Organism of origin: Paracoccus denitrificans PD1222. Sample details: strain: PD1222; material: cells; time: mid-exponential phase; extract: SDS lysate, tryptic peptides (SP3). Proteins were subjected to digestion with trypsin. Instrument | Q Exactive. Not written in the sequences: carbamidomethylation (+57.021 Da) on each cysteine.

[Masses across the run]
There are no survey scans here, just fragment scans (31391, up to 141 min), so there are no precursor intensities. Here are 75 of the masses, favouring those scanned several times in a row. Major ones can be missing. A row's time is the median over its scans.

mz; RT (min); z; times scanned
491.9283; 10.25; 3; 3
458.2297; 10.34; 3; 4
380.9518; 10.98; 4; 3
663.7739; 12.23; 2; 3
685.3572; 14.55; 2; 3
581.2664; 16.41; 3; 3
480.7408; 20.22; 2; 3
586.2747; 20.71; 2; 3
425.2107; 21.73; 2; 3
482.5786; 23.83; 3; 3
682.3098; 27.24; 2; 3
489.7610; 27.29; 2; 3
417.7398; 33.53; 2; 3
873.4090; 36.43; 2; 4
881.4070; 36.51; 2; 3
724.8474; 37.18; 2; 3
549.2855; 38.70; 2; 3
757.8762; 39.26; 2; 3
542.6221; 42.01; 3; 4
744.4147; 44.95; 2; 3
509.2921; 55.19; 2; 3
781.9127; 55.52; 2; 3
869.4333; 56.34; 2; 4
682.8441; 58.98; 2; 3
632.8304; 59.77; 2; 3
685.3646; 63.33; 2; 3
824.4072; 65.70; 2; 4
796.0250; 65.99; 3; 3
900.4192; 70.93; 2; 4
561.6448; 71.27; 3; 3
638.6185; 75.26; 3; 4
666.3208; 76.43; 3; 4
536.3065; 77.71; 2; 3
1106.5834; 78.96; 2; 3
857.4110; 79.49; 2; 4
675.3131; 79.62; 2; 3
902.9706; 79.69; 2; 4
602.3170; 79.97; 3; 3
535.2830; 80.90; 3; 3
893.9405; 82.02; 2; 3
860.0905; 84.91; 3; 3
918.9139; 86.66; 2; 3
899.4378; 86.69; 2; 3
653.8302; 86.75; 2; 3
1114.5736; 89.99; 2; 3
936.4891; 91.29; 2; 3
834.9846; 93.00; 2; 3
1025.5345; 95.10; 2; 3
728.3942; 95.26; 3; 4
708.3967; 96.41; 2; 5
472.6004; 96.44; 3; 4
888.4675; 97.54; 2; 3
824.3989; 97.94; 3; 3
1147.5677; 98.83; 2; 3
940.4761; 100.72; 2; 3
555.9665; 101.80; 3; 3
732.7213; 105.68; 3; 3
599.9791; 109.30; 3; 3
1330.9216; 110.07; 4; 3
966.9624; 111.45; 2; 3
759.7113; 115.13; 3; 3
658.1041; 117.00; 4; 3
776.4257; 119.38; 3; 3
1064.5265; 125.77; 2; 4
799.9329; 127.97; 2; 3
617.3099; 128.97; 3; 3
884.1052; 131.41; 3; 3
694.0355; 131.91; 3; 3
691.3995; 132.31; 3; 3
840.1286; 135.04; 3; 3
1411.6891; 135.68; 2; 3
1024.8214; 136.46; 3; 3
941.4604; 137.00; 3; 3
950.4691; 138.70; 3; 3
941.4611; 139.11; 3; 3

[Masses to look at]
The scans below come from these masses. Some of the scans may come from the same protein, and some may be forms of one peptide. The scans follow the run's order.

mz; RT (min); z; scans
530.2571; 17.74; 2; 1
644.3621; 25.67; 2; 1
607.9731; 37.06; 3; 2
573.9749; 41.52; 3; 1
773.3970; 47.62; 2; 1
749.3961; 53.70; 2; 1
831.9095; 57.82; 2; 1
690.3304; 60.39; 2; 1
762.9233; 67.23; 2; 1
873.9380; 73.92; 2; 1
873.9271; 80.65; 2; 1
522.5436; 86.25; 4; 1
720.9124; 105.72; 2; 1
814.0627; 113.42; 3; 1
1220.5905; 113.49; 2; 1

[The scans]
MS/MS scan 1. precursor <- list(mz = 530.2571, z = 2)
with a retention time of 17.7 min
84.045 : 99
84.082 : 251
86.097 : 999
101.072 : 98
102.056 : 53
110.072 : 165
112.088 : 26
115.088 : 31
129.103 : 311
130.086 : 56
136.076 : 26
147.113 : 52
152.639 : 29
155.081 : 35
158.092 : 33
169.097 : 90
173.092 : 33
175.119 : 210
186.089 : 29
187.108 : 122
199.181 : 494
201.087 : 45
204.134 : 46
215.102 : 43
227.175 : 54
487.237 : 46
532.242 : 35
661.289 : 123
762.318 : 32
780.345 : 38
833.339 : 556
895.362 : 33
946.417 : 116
Annotation:
* 175.119 = y1
* 532.242 = y4
* 661.289 = y5
* 833.339 = y7
* 946.417 = y8
* 227.175 = b2
* 158.092 = y1-NH3
* 199.181 = a2
* 84.045 = imm. E-H2O
* 86.097 = imm. L/I
* 101.072 = imm. Q
* 102.056 = imm. E
* 112.088 = imm. R-NH3
Proposed peptide: LLGDENQDR
Certainty: 0.99

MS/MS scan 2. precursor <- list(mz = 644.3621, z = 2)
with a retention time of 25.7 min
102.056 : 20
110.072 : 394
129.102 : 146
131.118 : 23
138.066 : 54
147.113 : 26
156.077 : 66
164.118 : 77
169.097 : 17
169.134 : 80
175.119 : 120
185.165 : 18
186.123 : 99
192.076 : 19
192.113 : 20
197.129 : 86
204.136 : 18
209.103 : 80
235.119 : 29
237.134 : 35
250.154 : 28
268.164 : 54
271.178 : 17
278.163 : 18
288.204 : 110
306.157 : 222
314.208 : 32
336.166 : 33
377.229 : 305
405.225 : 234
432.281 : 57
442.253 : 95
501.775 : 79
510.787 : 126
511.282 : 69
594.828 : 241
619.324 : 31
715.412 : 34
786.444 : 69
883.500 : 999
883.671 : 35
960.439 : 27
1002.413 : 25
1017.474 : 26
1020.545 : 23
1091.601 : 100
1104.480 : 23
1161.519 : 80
Annotation:
* 175.119 = y1
* 288.204 = y2
* 715.412 = y6
* 786.444 = y7
* 883.500 = y8
* 442.253 = y8²⁺
* 1020.545 = y9
* 510.787 = y9²⁺
* 1091.601 = y10
* 594.828 = y11²⁺
* 197.129 = b2
* 268.164 = b3
* 405.225 = b4
* 271.178 = y2-NH3
* 501.775 = y9-H2O²⁺
* 250.154 = b3-H2O
* 169.134 = a2
* 377.229 = a4
* 169.097 = internal PA
* 209.103 = internal AH
* 235.119 = internal HP
* 306.157 = internal PAH
* 102.056 = imm. E
* 110.072 = imm. H
Proposed peptide: VPAHPAAQEVLR
Certainty: 0.99

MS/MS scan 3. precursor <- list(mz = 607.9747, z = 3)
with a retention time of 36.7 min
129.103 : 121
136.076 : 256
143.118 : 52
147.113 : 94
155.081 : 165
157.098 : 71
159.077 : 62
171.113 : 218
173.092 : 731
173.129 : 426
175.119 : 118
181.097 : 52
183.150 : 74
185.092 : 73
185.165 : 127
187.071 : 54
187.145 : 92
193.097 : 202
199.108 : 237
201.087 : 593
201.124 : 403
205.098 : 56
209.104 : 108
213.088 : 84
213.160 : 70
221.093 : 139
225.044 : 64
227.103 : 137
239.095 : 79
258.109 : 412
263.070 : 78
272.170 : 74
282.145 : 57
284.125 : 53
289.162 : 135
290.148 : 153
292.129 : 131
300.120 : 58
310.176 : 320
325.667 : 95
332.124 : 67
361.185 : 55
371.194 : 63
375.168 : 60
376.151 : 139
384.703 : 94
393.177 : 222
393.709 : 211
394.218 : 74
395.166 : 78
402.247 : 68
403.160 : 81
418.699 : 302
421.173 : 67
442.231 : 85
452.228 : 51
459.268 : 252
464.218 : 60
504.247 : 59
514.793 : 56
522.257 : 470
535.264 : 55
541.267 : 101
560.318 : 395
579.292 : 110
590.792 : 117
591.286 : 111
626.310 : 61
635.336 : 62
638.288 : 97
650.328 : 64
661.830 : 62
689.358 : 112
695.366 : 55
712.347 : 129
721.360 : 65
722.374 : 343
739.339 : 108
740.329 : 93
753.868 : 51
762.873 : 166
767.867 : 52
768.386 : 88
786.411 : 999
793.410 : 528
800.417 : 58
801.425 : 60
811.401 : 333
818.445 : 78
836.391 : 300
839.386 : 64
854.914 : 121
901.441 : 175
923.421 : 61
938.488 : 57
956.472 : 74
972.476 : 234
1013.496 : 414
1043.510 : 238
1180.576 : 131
Annotation:
* 175.119 = y1
* 289.162 = y3
* 402.247 = y4
* 459.268 = y5
* 560.318 = y6
* 689.358 = y7
* 786.411 = y8
* 393.709 = y8²⁺
* 901.441 = y9
* 972.476 = y10
* 1043.510 = y11
* 522.257 = y11²⁺
* 1180.576 = y12
* 590.792 = y12²⁺
* 626.310 = y13²⁺
* 661.830 = y14²⁺
* 712.347 = y15²⁺
* 762.873 = y16²⁺
* 811.401 = y17²⁺
* 541.267 = y17³⁺
* 854.914 = y18²⁺
* 201.124 = b2
* 384.703 = y8-H2O²⁺
* 753.868 = y16-H2O²⁺
* 173.129 = a2
* 258.109 = internal AAD
* 284.125 = internal ADP
* 371.194 = internal PTTA
* 395.166 = internal HAAD
* 442.231 = internal PTTAA
* 579.292 = internal PTTAAH
Proposed peptide: ISPTTAAHAADPETGLGGR
Certainty: 0.99

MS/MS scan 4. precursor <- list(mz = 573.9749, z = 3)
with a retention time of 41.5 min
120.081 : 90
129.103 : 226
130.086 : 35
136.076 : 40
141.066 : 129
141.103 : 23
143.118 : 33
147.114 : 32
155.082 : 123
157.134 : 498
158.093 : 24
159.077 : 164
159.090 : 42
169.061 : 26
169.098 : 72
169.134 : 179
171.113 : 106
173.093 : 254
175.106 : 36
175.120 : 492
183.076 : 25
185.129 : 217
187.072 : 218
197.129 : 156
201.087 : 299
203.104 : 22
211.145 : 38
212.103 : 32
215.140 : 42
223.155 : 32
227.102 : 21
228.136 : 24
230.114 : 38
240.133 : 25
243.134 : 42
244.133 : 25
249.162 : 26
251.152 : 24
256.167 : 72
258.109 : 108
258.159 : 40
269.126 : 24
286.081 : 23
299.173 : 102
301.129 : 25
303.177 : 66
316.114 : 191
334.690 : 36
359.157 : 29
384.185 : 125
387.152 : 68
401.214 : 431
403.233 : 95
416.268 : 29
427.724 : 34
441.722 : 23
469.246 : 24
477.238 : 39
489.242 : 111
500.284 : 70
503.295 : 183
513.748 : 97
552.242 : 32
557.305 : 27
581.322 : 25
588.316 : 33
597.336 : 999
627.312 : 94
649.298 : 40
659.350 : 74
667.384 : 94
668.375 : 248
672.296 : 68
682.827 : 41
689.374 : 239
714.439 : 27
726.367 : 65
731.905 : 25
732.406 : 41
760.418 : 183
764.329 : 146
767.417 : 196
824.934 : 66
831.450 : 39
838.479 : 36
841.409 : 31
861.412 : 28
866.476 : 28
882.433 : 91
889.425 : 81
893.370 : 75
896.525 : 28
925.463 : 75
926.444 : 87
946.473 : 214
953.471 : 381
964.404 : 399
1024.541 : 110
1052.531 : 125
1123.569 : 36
Annotation:
* 175.120 = y1
* 401.214 = y3
* 500.284 = y4
* 597.336 = y5
* 299.173 = y5²⁺
* 668.375 = y6
* 334.690 = y6²⁺
* 838.479 = y8
* 667.384 = y12²⁺
* 731.905 = y13²⁺
* 767.417 = y14²⁺
* 824.934 = y15²⁺
* 187.072 = b2
* 258.109 = b3
* 387.152 = b4
* 672.296 = b6
* 882.433 = b8
* 441.722 = b8²⁺
* 953.471 = b9
* 477.238 = b9²⁺
* 1052.531 = b10
* 1123.569 = b11
* 158.093 = y1-NH3
* 384.185 = y3-NH3
* 169.061 = b2-H2O
* 159.077 = a2
* 230.114 = a3
* 359.157 = a4
* 1024.541 = a10
* 141.103 = internal AP-CO
* 143.118 = internal AV-CO
* 157.134 = internal IA-CO
* 169.098 = internal AP
* 169.134 = internal PV-CO
* 171.113 = internal AV
* 185.129 = internal IA
* 197.129 = internal PV
* 211.145 = internal PI
* 227.102 = internal PE
* 732.406 = y13²⁺ isotope
Proposed peptide: ADAEERPIAVAPVPER
Certainty: 0.99
Probable co-eluting peptide: AEDAAWSLQR, charge 2, m/z 573.78; its peaks: b2 201.087, y2 303.177, b3 316.114, y4 503.295, y5 689.374, y7 831.450, y8 946.473

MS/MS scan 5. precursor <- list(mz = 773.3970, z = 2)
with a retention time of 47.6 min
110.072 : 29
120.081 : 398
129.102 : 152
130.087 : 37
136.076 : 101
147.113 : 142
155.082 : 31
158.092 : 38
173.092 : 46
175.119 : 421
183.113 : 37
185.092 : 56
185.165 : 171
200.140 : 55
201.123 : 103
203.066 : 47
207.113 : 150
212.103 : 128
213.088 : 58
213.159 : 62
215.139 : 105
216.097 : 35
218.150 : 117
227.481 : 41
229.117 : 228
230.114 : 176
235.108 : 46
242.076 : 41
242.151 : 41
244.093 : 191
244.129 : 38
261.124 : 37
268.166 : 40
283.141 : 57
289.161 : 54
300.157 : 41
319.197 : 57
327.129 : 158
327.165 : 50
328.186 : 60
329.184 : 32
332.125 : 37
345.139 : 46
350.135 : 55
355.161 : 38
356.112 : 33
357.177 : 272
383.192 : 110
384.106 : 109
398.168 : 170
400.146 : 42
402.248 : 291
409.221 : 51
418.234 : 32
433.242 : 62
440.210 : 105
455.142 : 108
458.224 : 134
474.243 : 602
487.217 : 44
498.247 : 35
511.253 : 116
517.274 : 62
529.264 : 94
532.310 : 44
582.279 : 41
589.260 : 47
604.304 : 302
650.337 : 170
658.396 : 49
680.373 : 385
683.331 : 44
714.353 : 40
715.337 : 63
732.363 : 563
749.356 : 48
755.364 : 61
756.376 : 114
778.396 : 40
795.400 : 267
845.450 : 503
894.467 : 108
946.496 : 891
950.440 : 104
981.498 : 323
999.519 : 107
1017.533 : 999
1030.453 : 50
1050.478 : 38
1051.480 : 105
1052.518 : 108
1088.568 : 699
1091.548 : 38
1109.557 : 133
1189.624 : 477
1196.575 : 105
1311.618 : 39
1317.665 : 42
Annotation:
* 175.119 = y1
* 289.161 = y2
* 402.248 = y3
* 517.274 = y4
* 604.304 = y5
* 732.363 = y6
* 845.450 = y7
* 946.496 = y8
* 1017.533 = y9
* 1088.568 = y10
* 1189.624 = y11
* 1317.665 = y12
* 229.117 = b2
* 357.177 = b3
* 458.224 = b4
* 529.264 = b5
* 158.092 = y1-NH3
* 714.353 = y6-H2O
* 715.337 = y6-NH3
* 999.519 = y9-H2O
* 650.337 = y12-H2O²⁺
* 440.210 = b4-H2O
* 511.253 = b5-H2O
* 683.331 = b7-H2O
* 201.123 = a2
* 329.184 = a3
* 155.082 = internal TA-H2O
* 173.092 = internal TA
* 203.066 = internal SD
* 212.103 = internal QT-H2O
* 215.139 = internal TL
* 216.097 = internal QS
* 230.114 = internal QT
* 242.151 = internal LQ
* 244.093 = internal DQ
* 244.129 = internal TAA
* 327.129 = internal DQT-H2O
* 345.139 = internal DQT
Proposed peptide: LDQTAATLQSDLNR
Certainty: 0.99

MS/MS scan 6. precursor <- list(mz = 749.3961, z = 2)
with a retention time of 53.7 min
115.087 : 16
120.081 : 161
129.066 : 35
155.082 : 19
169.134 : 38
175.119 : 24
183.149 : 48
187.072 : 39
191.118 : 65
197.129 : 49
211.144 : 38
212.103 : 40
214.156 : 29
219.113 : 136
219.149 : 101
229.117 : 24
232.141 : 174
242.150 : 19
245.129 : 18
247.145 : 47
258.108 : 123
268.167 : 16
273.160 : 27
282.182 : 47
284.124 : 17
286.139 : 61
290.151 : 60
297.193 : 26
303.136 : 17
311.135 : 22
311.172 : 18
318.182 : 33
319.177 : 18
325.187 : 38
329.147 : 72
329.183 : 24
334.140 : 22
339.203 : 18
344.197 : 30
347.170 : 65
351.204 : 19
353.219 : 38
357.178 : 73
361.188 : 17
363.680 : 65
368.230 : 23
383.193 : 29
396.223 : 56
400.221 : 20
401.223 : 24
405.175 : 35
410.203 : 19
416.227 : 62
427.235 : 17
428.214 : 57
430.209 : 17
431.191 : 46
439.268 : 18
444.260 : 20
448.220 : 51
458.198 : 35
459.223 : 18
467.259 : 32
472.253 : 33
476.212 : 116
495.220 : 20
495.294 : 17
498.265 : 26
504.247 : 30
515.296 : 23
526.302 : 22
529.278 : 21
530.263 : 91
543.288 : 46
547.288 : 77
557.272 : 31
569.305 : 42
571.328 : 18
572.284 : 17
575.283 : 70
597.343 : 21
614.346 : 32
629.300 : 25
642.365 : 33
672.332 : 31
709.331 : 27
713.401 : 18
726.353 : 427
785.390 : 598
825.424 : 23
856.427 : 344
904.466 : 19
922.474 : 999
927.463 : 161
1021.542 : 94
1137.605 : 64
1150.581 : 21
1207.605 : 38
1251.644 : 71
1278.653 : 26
Annotation:
* 175.119 = y1
* 232.141 = y2
* 319.177 = y3
* 416.227 = y4
* 530.263 = y5
* 785.390 = y8
* 856.427 = y9
* 927.463 = y10
* 1137.605 = y12
* 569.305 = y12²⁺
* 1251.644 = y14
* 247.145 = b2
* 361.188 = b4
* 571.328 = b6
* 642.365 = b7
* 713.401 = b8
* 219.149 = a2
* 212.103 = internal GGP
* 268.167 = internal GPL
* 282.182 = internal PLA
* 325.187 = internal GGPL
* 339.203 = internal GPLA
* 353.219 = internal PLAA
* 120.081 = imm. F
Proposed peptide: VFGGPLAAPSANPSGR
Certainty: 0.99

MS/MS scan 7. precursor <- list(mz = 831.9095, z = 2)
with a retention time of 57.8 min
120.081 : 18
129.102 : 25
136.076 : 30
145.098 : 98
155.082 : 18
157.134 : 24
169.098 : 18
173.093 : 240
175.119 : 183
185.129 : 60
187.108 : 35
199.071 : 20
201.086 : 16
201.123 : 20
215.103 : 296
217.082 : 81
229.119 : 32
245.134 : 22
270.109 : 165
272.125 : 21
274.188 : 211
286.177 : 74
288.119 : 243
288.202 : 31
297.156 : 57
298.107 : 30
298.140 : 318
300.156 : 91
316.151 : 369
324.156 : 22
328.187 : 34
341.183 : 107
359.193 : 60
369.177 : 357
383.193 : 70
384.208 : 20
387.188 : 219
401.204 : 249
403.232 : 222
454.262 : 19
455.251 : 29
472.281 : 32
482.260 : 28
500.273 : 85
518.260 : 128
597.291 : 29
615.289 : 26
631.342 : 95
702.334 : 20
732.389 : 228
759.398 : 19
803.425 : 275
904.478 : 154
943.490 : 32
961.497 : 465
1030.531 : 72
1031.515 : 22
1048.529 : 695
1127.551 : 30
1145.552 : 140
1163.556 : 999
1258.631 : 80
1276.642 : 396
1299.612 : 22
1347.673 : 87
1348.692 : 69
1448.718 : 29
Annotation:
* 175.119 = y1
* 274.188 = y2
* 403.232 = y3
* 518.260 = y4
* 631.342 = y5
* 732.389 = y6
* 803.425 = y7
* 904.478 = y8
* 961.497 = y9
* 1048.529 = y10
* 1163.556 = y11
* 1276.642 = y12
* 1347.673 = y13
* 1448.718 = y14
* 215.103 = b2
* 316.151 = b3
* 387.188 = b4
* 500.273 = b5
* 702.334 = b7
* 943.490 = y9-H2O
* 1258.631 = y12-H2O
* 298.140 = b3-H2O
* 369.177 = b4-H2O
* 482.260 = b5-H2O
* 597.291 = b6-H2O
* 1127.551 = b12-H2O
* 187.108 = a2
* 359.193 = a4
* 472.281 = a5
* 145.098 = internal TA-CO
* 155.082 = internal TA-H2O
* 157.134 = internal AL-CO
* 173.093 = internal TA
* 185.129 = internal AL
* 199.071 = internal DT-H2O
* 201.123 = internal LD-CO
* 217.082 = internal DT
* 229.119 = internal LD
* 270.109 = internal DTA-H2O
* 286.177 = internal TAL
* 288.119 = internal DTA
* 300.156 = internal ALD
* 401.204 = internal DTAL
Proposed peptide: VDTALDSGTATLDEVR
Certainty: 0.99

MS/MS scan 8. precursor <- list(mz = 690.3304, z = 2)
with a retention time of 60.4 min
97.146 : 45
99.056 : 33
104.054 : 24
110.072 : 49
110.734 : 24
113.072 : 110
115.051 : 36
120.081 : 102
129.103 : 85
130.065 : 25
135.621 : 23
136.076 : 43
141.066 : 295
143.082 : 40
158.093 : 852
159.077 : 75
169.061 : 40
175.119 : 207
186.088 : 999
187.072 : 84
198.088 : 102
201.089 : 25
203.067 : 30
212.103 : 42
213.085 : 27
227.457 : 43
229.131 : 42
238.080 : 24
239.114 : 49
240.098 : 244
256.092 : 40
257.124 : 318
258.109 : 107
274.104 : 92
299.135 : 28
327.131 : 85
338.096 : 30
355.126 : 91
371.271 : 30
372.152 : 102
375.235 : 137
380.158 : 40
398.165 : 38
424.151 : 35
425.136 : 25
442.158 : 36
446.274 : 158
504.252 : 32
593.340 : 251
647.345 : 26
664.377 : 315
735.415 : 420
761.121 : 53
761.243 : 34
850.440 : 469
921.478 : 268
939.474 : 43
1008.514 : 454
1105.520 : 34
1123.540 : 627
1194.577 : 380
Annotation:
* 175.119 = y1
* 375.235 = y3
* 446.274 = y4
* 593.340 = y5
* 664.377 = y6
* 735.415 = y7
* 850.440 = y8
* 921.478 = y9
* 1008.514 = y10
* 1123.540 = y11
* 1194.577 = y12
* 186.088 = b2
* 257.124 = b3
* 372.152 = b4
* 647.345 = y6-NH3
* 1105.520 = y11-H2O
* 169.061 = b2-NH3
* 239.114 = b3-H2O
* 240.098 = b3-NH3
* 355.126 = b4-NH3
* 442.158 = b5-NH3
* 158.093 = a2
* 229.131 = a3
* 141.066 = internal SA-H2O
* 143.082 = internal AA
* 159.077 = internal SA
* 187.072 = internal AD
* 203.067 = internal DS
* 256.092 = internal ADS-H2O
* 258.109 = internal AAD
* 274.104 = internal ADS
* 120.081 = imm. F
Proposed peptide: NAADSADAAFASLR
Certainty: 0.99

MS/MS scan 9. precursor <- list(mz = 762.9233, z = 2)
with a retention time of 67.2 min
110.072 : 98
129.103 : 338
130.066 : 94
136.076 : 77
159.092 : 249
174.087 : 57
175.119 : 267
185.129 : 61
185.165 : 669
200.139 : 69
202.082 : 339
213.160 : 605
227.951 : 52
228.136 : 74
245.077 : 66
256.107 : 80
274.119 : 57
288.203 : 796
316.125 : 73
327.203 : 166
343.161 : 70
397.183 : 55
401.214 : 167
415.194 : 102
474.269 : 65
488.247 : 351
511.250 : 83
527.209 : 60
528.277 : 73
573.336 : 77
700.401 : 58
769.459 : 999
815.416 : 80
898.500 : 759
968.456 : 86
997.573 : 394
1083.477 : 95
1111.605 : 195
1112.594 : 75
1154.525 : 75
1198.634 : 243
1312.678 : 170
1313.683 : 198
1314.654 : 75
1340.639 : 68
Annotation:
* 175.119 = y1
* 288.203 = y2
* 474.269 = y4
* 573.336 = y5
* 769.459 = y7
* 898.500 = y8
* 997.573 = y9
* 1111.605 = y10
* 1198.634 = y11
* 1312.678 = y12
* 213.160 = b2
* 327.203 = b3
* 528.277 = b5
* 511.250 = b5-NH3
* 185.165 = a2
* 174.087 = internal NS-CO
* 200.139 = internal IN-CO
* 202.082 = internal NS
* 228.136 = internal IN
* 316.125 = internal NSN
* 343.161 = internal NVE
* 415.194 = internal NSNV
* 1313.683 = y12 isotope
Proposed peptide: VINSNVEPVVADLR
Certainty: 0.99

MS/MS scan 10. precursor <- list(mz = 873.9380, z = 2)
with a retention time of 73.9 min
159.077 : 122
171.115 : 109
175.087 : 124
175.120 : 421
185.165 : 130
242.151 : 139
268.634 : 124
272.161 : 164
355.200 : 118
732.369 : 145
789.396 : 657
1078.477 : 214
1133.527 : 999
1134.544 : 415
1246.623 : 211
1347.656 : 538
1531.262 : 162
Annotation:
* 175.120 = y1
* 732.369 = y6
* 789.396 = y7
* 1133.527 = y10
* 1246.623 = y11
* 1347.656 = y12
* 159.077 = b2
* 272.161 = b3
* 242.151 = internal LQ
Proposed peptide: SALQTLSEQGPEMLSR
Certainty: 0.99

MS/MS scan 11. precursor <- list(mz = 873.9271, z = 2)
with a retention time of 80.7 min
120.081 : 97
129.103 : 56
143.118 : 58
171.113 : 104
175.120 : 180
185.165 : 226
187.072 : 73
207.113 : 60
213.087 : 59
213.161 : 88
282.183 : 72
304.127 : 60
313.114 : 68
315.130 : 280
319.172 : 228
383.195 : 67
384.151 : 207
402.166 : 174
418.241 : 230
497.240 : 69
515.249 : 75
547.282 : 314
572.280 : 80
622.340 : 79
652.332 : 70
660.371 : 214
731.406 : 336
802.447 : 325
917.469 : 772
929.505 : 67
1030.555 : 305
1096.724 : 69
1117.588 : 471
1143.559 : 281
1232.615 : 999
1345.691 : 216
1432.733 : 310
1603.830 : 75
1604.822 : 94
Annotation:
* 175.120 = y1
* 319.172 = y3
* 418.241 = y4
* 547.282 = y5
* 660.371 = y6
* 731.406 = y7
* 802.447 = y8
* 917.469 = y9
* 1030.555 = y10
* 1117.588 = y11
* 1232.615 = y12
* 1345.691 = y13
* 1432.733 = y14
* 187.072 = b2
* 315.130 = b3
* 402.166 = b4
* 515.249 = b5
* 384.151 = b4-H2O
* 497.240 = b5-H2O
Proposed peptide: ADQSLDSLDAALEVGSR
Certainty: 0.99

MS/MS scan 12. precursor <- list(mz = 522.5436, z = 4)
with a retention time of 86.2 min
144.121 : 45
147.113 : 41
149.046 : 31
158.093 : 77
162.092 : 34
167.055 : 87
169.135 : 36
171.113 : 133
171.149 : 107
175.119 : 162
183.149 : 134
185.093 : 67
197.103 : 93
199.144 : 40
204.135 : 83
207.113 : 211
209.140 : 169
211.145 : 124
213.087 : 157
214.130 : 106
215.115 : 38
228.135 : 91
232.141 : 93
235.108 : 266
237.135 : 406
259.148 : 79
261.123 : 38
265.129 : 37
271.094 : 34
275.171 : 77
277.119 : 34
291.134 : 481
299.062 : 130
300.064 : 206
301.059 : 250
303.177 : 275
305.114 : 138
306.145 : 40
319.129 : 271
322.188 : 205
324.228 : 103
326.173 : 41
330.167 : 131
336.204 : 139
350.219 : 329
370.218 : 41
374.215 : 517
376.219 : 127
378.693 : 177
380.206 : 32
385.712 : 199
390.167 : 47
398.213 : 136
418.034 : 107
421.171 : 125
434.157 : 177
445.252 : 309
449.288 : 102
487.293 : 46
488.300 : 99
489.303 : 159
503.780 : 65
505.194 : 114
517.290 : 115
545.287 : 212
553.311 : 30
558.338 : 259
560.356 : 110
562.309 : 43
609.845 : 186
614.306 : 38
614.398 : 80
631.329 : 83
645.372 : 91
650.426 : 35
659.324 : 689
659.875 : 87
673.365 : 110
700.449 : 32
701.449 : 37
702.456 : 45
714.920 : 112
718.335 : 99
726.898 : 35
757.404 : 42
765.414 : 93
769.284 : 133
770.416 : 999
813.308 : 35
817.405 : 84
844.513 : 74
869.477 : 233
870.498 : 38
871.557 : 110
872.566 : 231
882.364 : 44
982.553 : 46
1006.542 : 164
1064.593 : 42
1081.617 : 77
Annotation:
* 175.119 = y1
* 232.141 = y2
* 303.177 = y3
* 374.215 = y4
* 445.252 = y5
* 558.338 = y6
* 673.365 = y7
* 770.416 = y8
* 385.712 = y8²⁺
* 1006.542 = y10
* 503.780 = y10²⁺
* 553.311 = y11²⁺
* 714.920 = y14²⁺
* 214.130 = b2
* 398.213 = b4
* 545.287 = b5
* 659.324 = b6
* 330.167 = b6²⁺
* 378.693 = b7²⁺
* 982.553 = b9
* 1081.617 = b10
* 609.845 = b11²⁺
* 765.414 = b14²⁺
* 158.093 = y1-NH3
* 215.115 = y2-NH3
* 197.103 = b2-NH3
* 380.206 = b4-H2O
* 1064.593 = b10-NH3
* 370.218 = a4
* 517.290 = a5
* 631.329 = a6
* 183.149 = internal PL-CO
* 185.093 = internal PS
* 207.113 = internal SF-CO
* 209.140 = internal VH-CO
* 211.145 = internal PL
* 213.087 = internal PD
* 235.108 = internal SF
* 237.135 = internal VH
* 324.228 = internal PLI
* 326.173 = internal PDL
* 336.204 = internal VHV
* 350.219 = internal IVH
* 449.288 = internal IVHV
* 560.356 = internal PLIVH
Proposed peptide: GRPSFNPLIVHVPDLAAAGR
Certainty: 0.99

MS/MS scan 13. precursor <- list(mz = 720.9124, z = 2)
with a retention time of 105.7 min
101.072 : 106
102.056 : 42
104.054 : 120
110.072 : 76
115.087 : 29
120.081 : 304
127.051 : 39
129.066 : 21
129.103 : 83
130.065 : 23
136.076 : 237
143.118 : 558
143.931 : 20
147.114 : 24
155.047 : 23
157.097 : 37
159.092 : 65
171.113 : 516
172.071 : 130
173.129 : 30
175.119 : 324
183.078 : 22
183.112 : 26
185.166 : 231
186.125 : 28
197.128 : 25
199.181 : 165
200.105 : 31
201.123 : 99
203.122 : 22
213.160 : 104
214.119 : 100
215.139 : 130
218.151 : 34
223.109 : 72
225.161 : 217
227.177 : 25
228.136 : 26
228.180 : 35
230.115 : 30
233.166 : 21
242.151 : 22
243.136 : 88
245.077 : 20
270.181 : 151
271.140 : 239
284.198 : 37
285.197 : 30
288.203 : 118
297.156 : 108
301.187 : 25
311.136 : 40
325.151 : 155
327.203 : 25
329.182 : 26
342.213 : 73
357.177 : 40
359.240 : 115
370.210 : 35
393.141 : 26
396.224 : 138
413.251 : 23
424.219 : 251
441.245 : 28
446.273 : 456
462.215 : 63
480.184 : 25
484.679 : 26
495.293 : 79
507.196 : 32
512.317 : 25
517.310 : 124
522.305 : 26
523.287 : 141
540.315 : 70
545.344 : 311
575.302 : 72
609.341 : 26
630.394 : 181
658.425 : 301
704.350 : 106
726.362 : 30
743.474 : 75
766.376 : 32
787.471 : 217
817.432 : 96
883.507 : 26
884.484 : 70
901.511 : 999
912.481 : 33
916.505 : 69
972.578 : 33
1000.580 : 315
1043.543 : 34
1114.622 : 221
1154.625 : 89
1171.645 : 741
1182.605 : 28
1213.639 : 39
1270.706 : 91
Annotation:
* 175.119 = y1
* 288.203 = y2
* 359.240 = y3
* 446.273 = y4
* 545.344 = y5
* 658.425 = y6
* 787.471 = y7
* 901.511 = y8
* 1000.580 = y9
* 1114.622 = y10
* 1171.645 = y11
* 1270.706 = y12
* 171.113 = b2
* 270.181 = b3
* 327.203 = b4
* 441.245 = b5
* 540.315 = b6
* 342.213 = y3-NH3
* 883.507 = y8-H2O
* 884.484 = y8-NH3
* 1154.625 = y11-NH3
* 424.219 = b5-NH3
* 522.305 = b6-H2O
* 523.287 = b6-NH3
* 766.376 = b8-NH3
* 143.118 = a2
* 413.251 = a5
* 512.317 = a6
* 129.103 = internal VG-CO
* 157.097 = internal VG
* 172.071 = internal GN
* 185.166 = internal LV-CO
* 186.125 = internal NV-CO
* 213.160 = internal LV
* 214.119 = internal NV
* 215.139 = internal EL-CO
* 243.136 = internal EL
* 271.140 = internal VGN
* 357.177 = internal NEL
* 370.210 = internal VGNV
* 102.056 = imm. E
Proposed peptide: GLVGNVNELVSALR
Certainty: 0.99

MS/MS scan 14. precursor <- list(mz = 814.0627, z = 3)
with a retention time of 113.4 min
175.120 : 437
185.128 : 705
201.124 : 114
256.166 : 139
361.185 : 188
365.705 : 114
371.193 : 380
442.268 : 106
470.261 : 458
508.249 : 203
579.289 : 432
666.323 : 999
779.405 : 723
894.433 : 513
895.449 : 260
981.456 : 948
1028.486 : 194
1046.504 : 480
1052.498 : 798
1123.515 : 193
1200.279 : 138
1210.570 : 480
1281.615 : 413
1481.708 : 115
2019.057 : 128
Annotation:
* 175.120 = y1
* 361.185 = y3
* 508.249 = y4
* 579.289 = y5
* 666.323 = y6
* 779.405 = y7
* 894.433 = y8
* 981.456 = y9
* 1052.498 = y10
* 1210.570 = y12
* 1281.615 = y13
* 1481.708 = y15
* 185.128 = b2
* 256.166 = b3
* 371.193 = b4
* 470.261 = b5
* 1046.504 = b11
* 1028.486 = b11-H2O
* 442.268 = a5
* 201.124 = internal VT
Proposed peptide: ALADVTTATDSIASAASDISAFGER
Certainty: 0.99

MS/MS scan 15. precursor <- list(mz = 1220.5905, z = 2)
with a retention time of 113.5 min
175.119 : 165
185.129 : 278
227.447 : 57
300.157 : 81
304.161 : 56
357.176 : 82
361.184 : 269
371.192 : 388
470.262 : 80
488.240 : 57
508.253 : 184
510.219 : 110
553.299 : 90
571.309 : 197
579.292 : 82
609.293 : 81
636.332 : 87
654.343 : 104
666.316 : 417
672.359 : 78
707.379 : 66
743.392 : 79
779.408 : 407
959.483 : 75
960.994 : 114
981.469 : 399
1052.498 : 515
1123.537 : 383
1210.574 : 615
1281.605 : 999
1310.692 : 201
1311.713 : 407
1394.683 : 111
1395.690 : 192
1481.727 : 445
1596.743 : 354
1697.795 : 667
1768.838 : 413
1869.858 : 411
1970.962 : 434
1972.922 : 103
The same neutral mass as scan 14, in a different charge state and at about the same time. Shared peaks include scan 14's y5, y6, y7, y9, y10, y12, y13 and y15.
Annotation:
* 175.119 = y1
* 304.161 = y2
* 361.184 = y3
* 508.253 = y4
* 579.292 = y5
* 666.316 = y6
* 779.408 = y7
* 981.469 = y9
* 1052.498 = y10
* 1123.537 = y11
* 1210.574 = y12
* 1281.605 = y13
* 1394.683 = y14
* 1481.727 = y15
* 1596.743 = y16
* 1697.795 = y17
* 1768.838 = y18
* 1869.858 = y19
* 1970.962 = y20
* 185.129 = b2
* 371.192 = b4
* 470.262 = b5
* 571.309 = b6
* 672.359 = b7
* 743.392 = b8
* 959.483 = b10
* 553.299 = b6-H2O
* 654.343 = b7-H2O
* 300.157 = internal LAD
Proposed peptide: ALADVTTATDSIASAASDISAFGER
Certainty: 0.99

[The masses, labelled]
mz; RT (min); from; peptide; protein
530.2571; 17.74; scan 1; LLGDENQDR; Mammalian cell entry related domain protein (A1B4G2)
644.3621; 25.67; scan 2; VPAHPAAQEVLR; Threonylcarbamoyl-AMP synthase (A1AZ55)
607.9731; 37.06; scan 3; ISPTTAAHAADPETGLGGR; Threonylcarbamoyl-AMP synthase (A1AZ55)
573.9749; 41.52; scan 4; ADAEERPIAVAPVPER; Threonylcarbamoyl-AMP synthase (A1AZ55)
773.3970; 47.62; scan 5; LDQTAATLQSDLNR; Mammalian cell entry related domain protein (A1B4G2)
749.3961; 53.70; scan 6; VFGGPLAAPSANPSGR; Threonylcarbamoyl-AMP synthase (A1AZ55)
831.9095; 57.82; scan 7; VDTALDSGTATLDEVR; Mammalian cell entry related domain protein (A1B4G2)
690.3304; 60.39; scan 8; NAADSADAAFASLR; Mammalian cell entry related domain protein (A1B4G2)
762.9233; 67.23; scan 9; VINSNVEPVVADLR; Mammalian cell entry related domain protein (A1B4G2)
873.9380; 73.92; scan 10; SALQTLSEQGPEMLSR; Mammalian cell entry related domain protein (A1B4G2)
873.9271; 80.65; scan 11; ADQSLDSLDAALEVGSR; Mammalian cell entry related domain protein (A1B4G2)
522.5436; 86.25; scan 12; GRPSFNPLIVHVPDLAAAGR; Threonylcarbamoyl-AMP synthase (A1AZ55)
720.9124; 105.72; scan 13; GLVGNVNELVSALR; Mammalian cell entry related domain protein (A1B4G2)
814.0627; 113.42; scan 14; ALADVTTATDSIASAASDISAFGER; Mammalian cell entry related domain protein (A1B4G2)
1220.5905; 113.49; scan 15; ALADVTTATDSIASAASDISAFGER; Mammalian cell entry related domain protein (A1B4G2)

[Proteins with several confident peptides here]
- Scans 1, 5, 7, 8, 9, 10, 11, 13, 14 and 15: 9 peptides of Mammalian cell entry related domain protein (Pden_2315, A1B4G2). These scans cover residues 138-153, 164-172, 190-214, 243-258, 272-285, 290-306, 321-334, 360-373 and 403-416 of its 433 residues.
- Scans 2, 3, 4, 6 and 12: 5 peptides of Threonylcarbamoyl-AMP synthase (Pden_0435, A1AZ55). These scans cover residues 54-73, 120-166 and 284-299 of its 316 residues.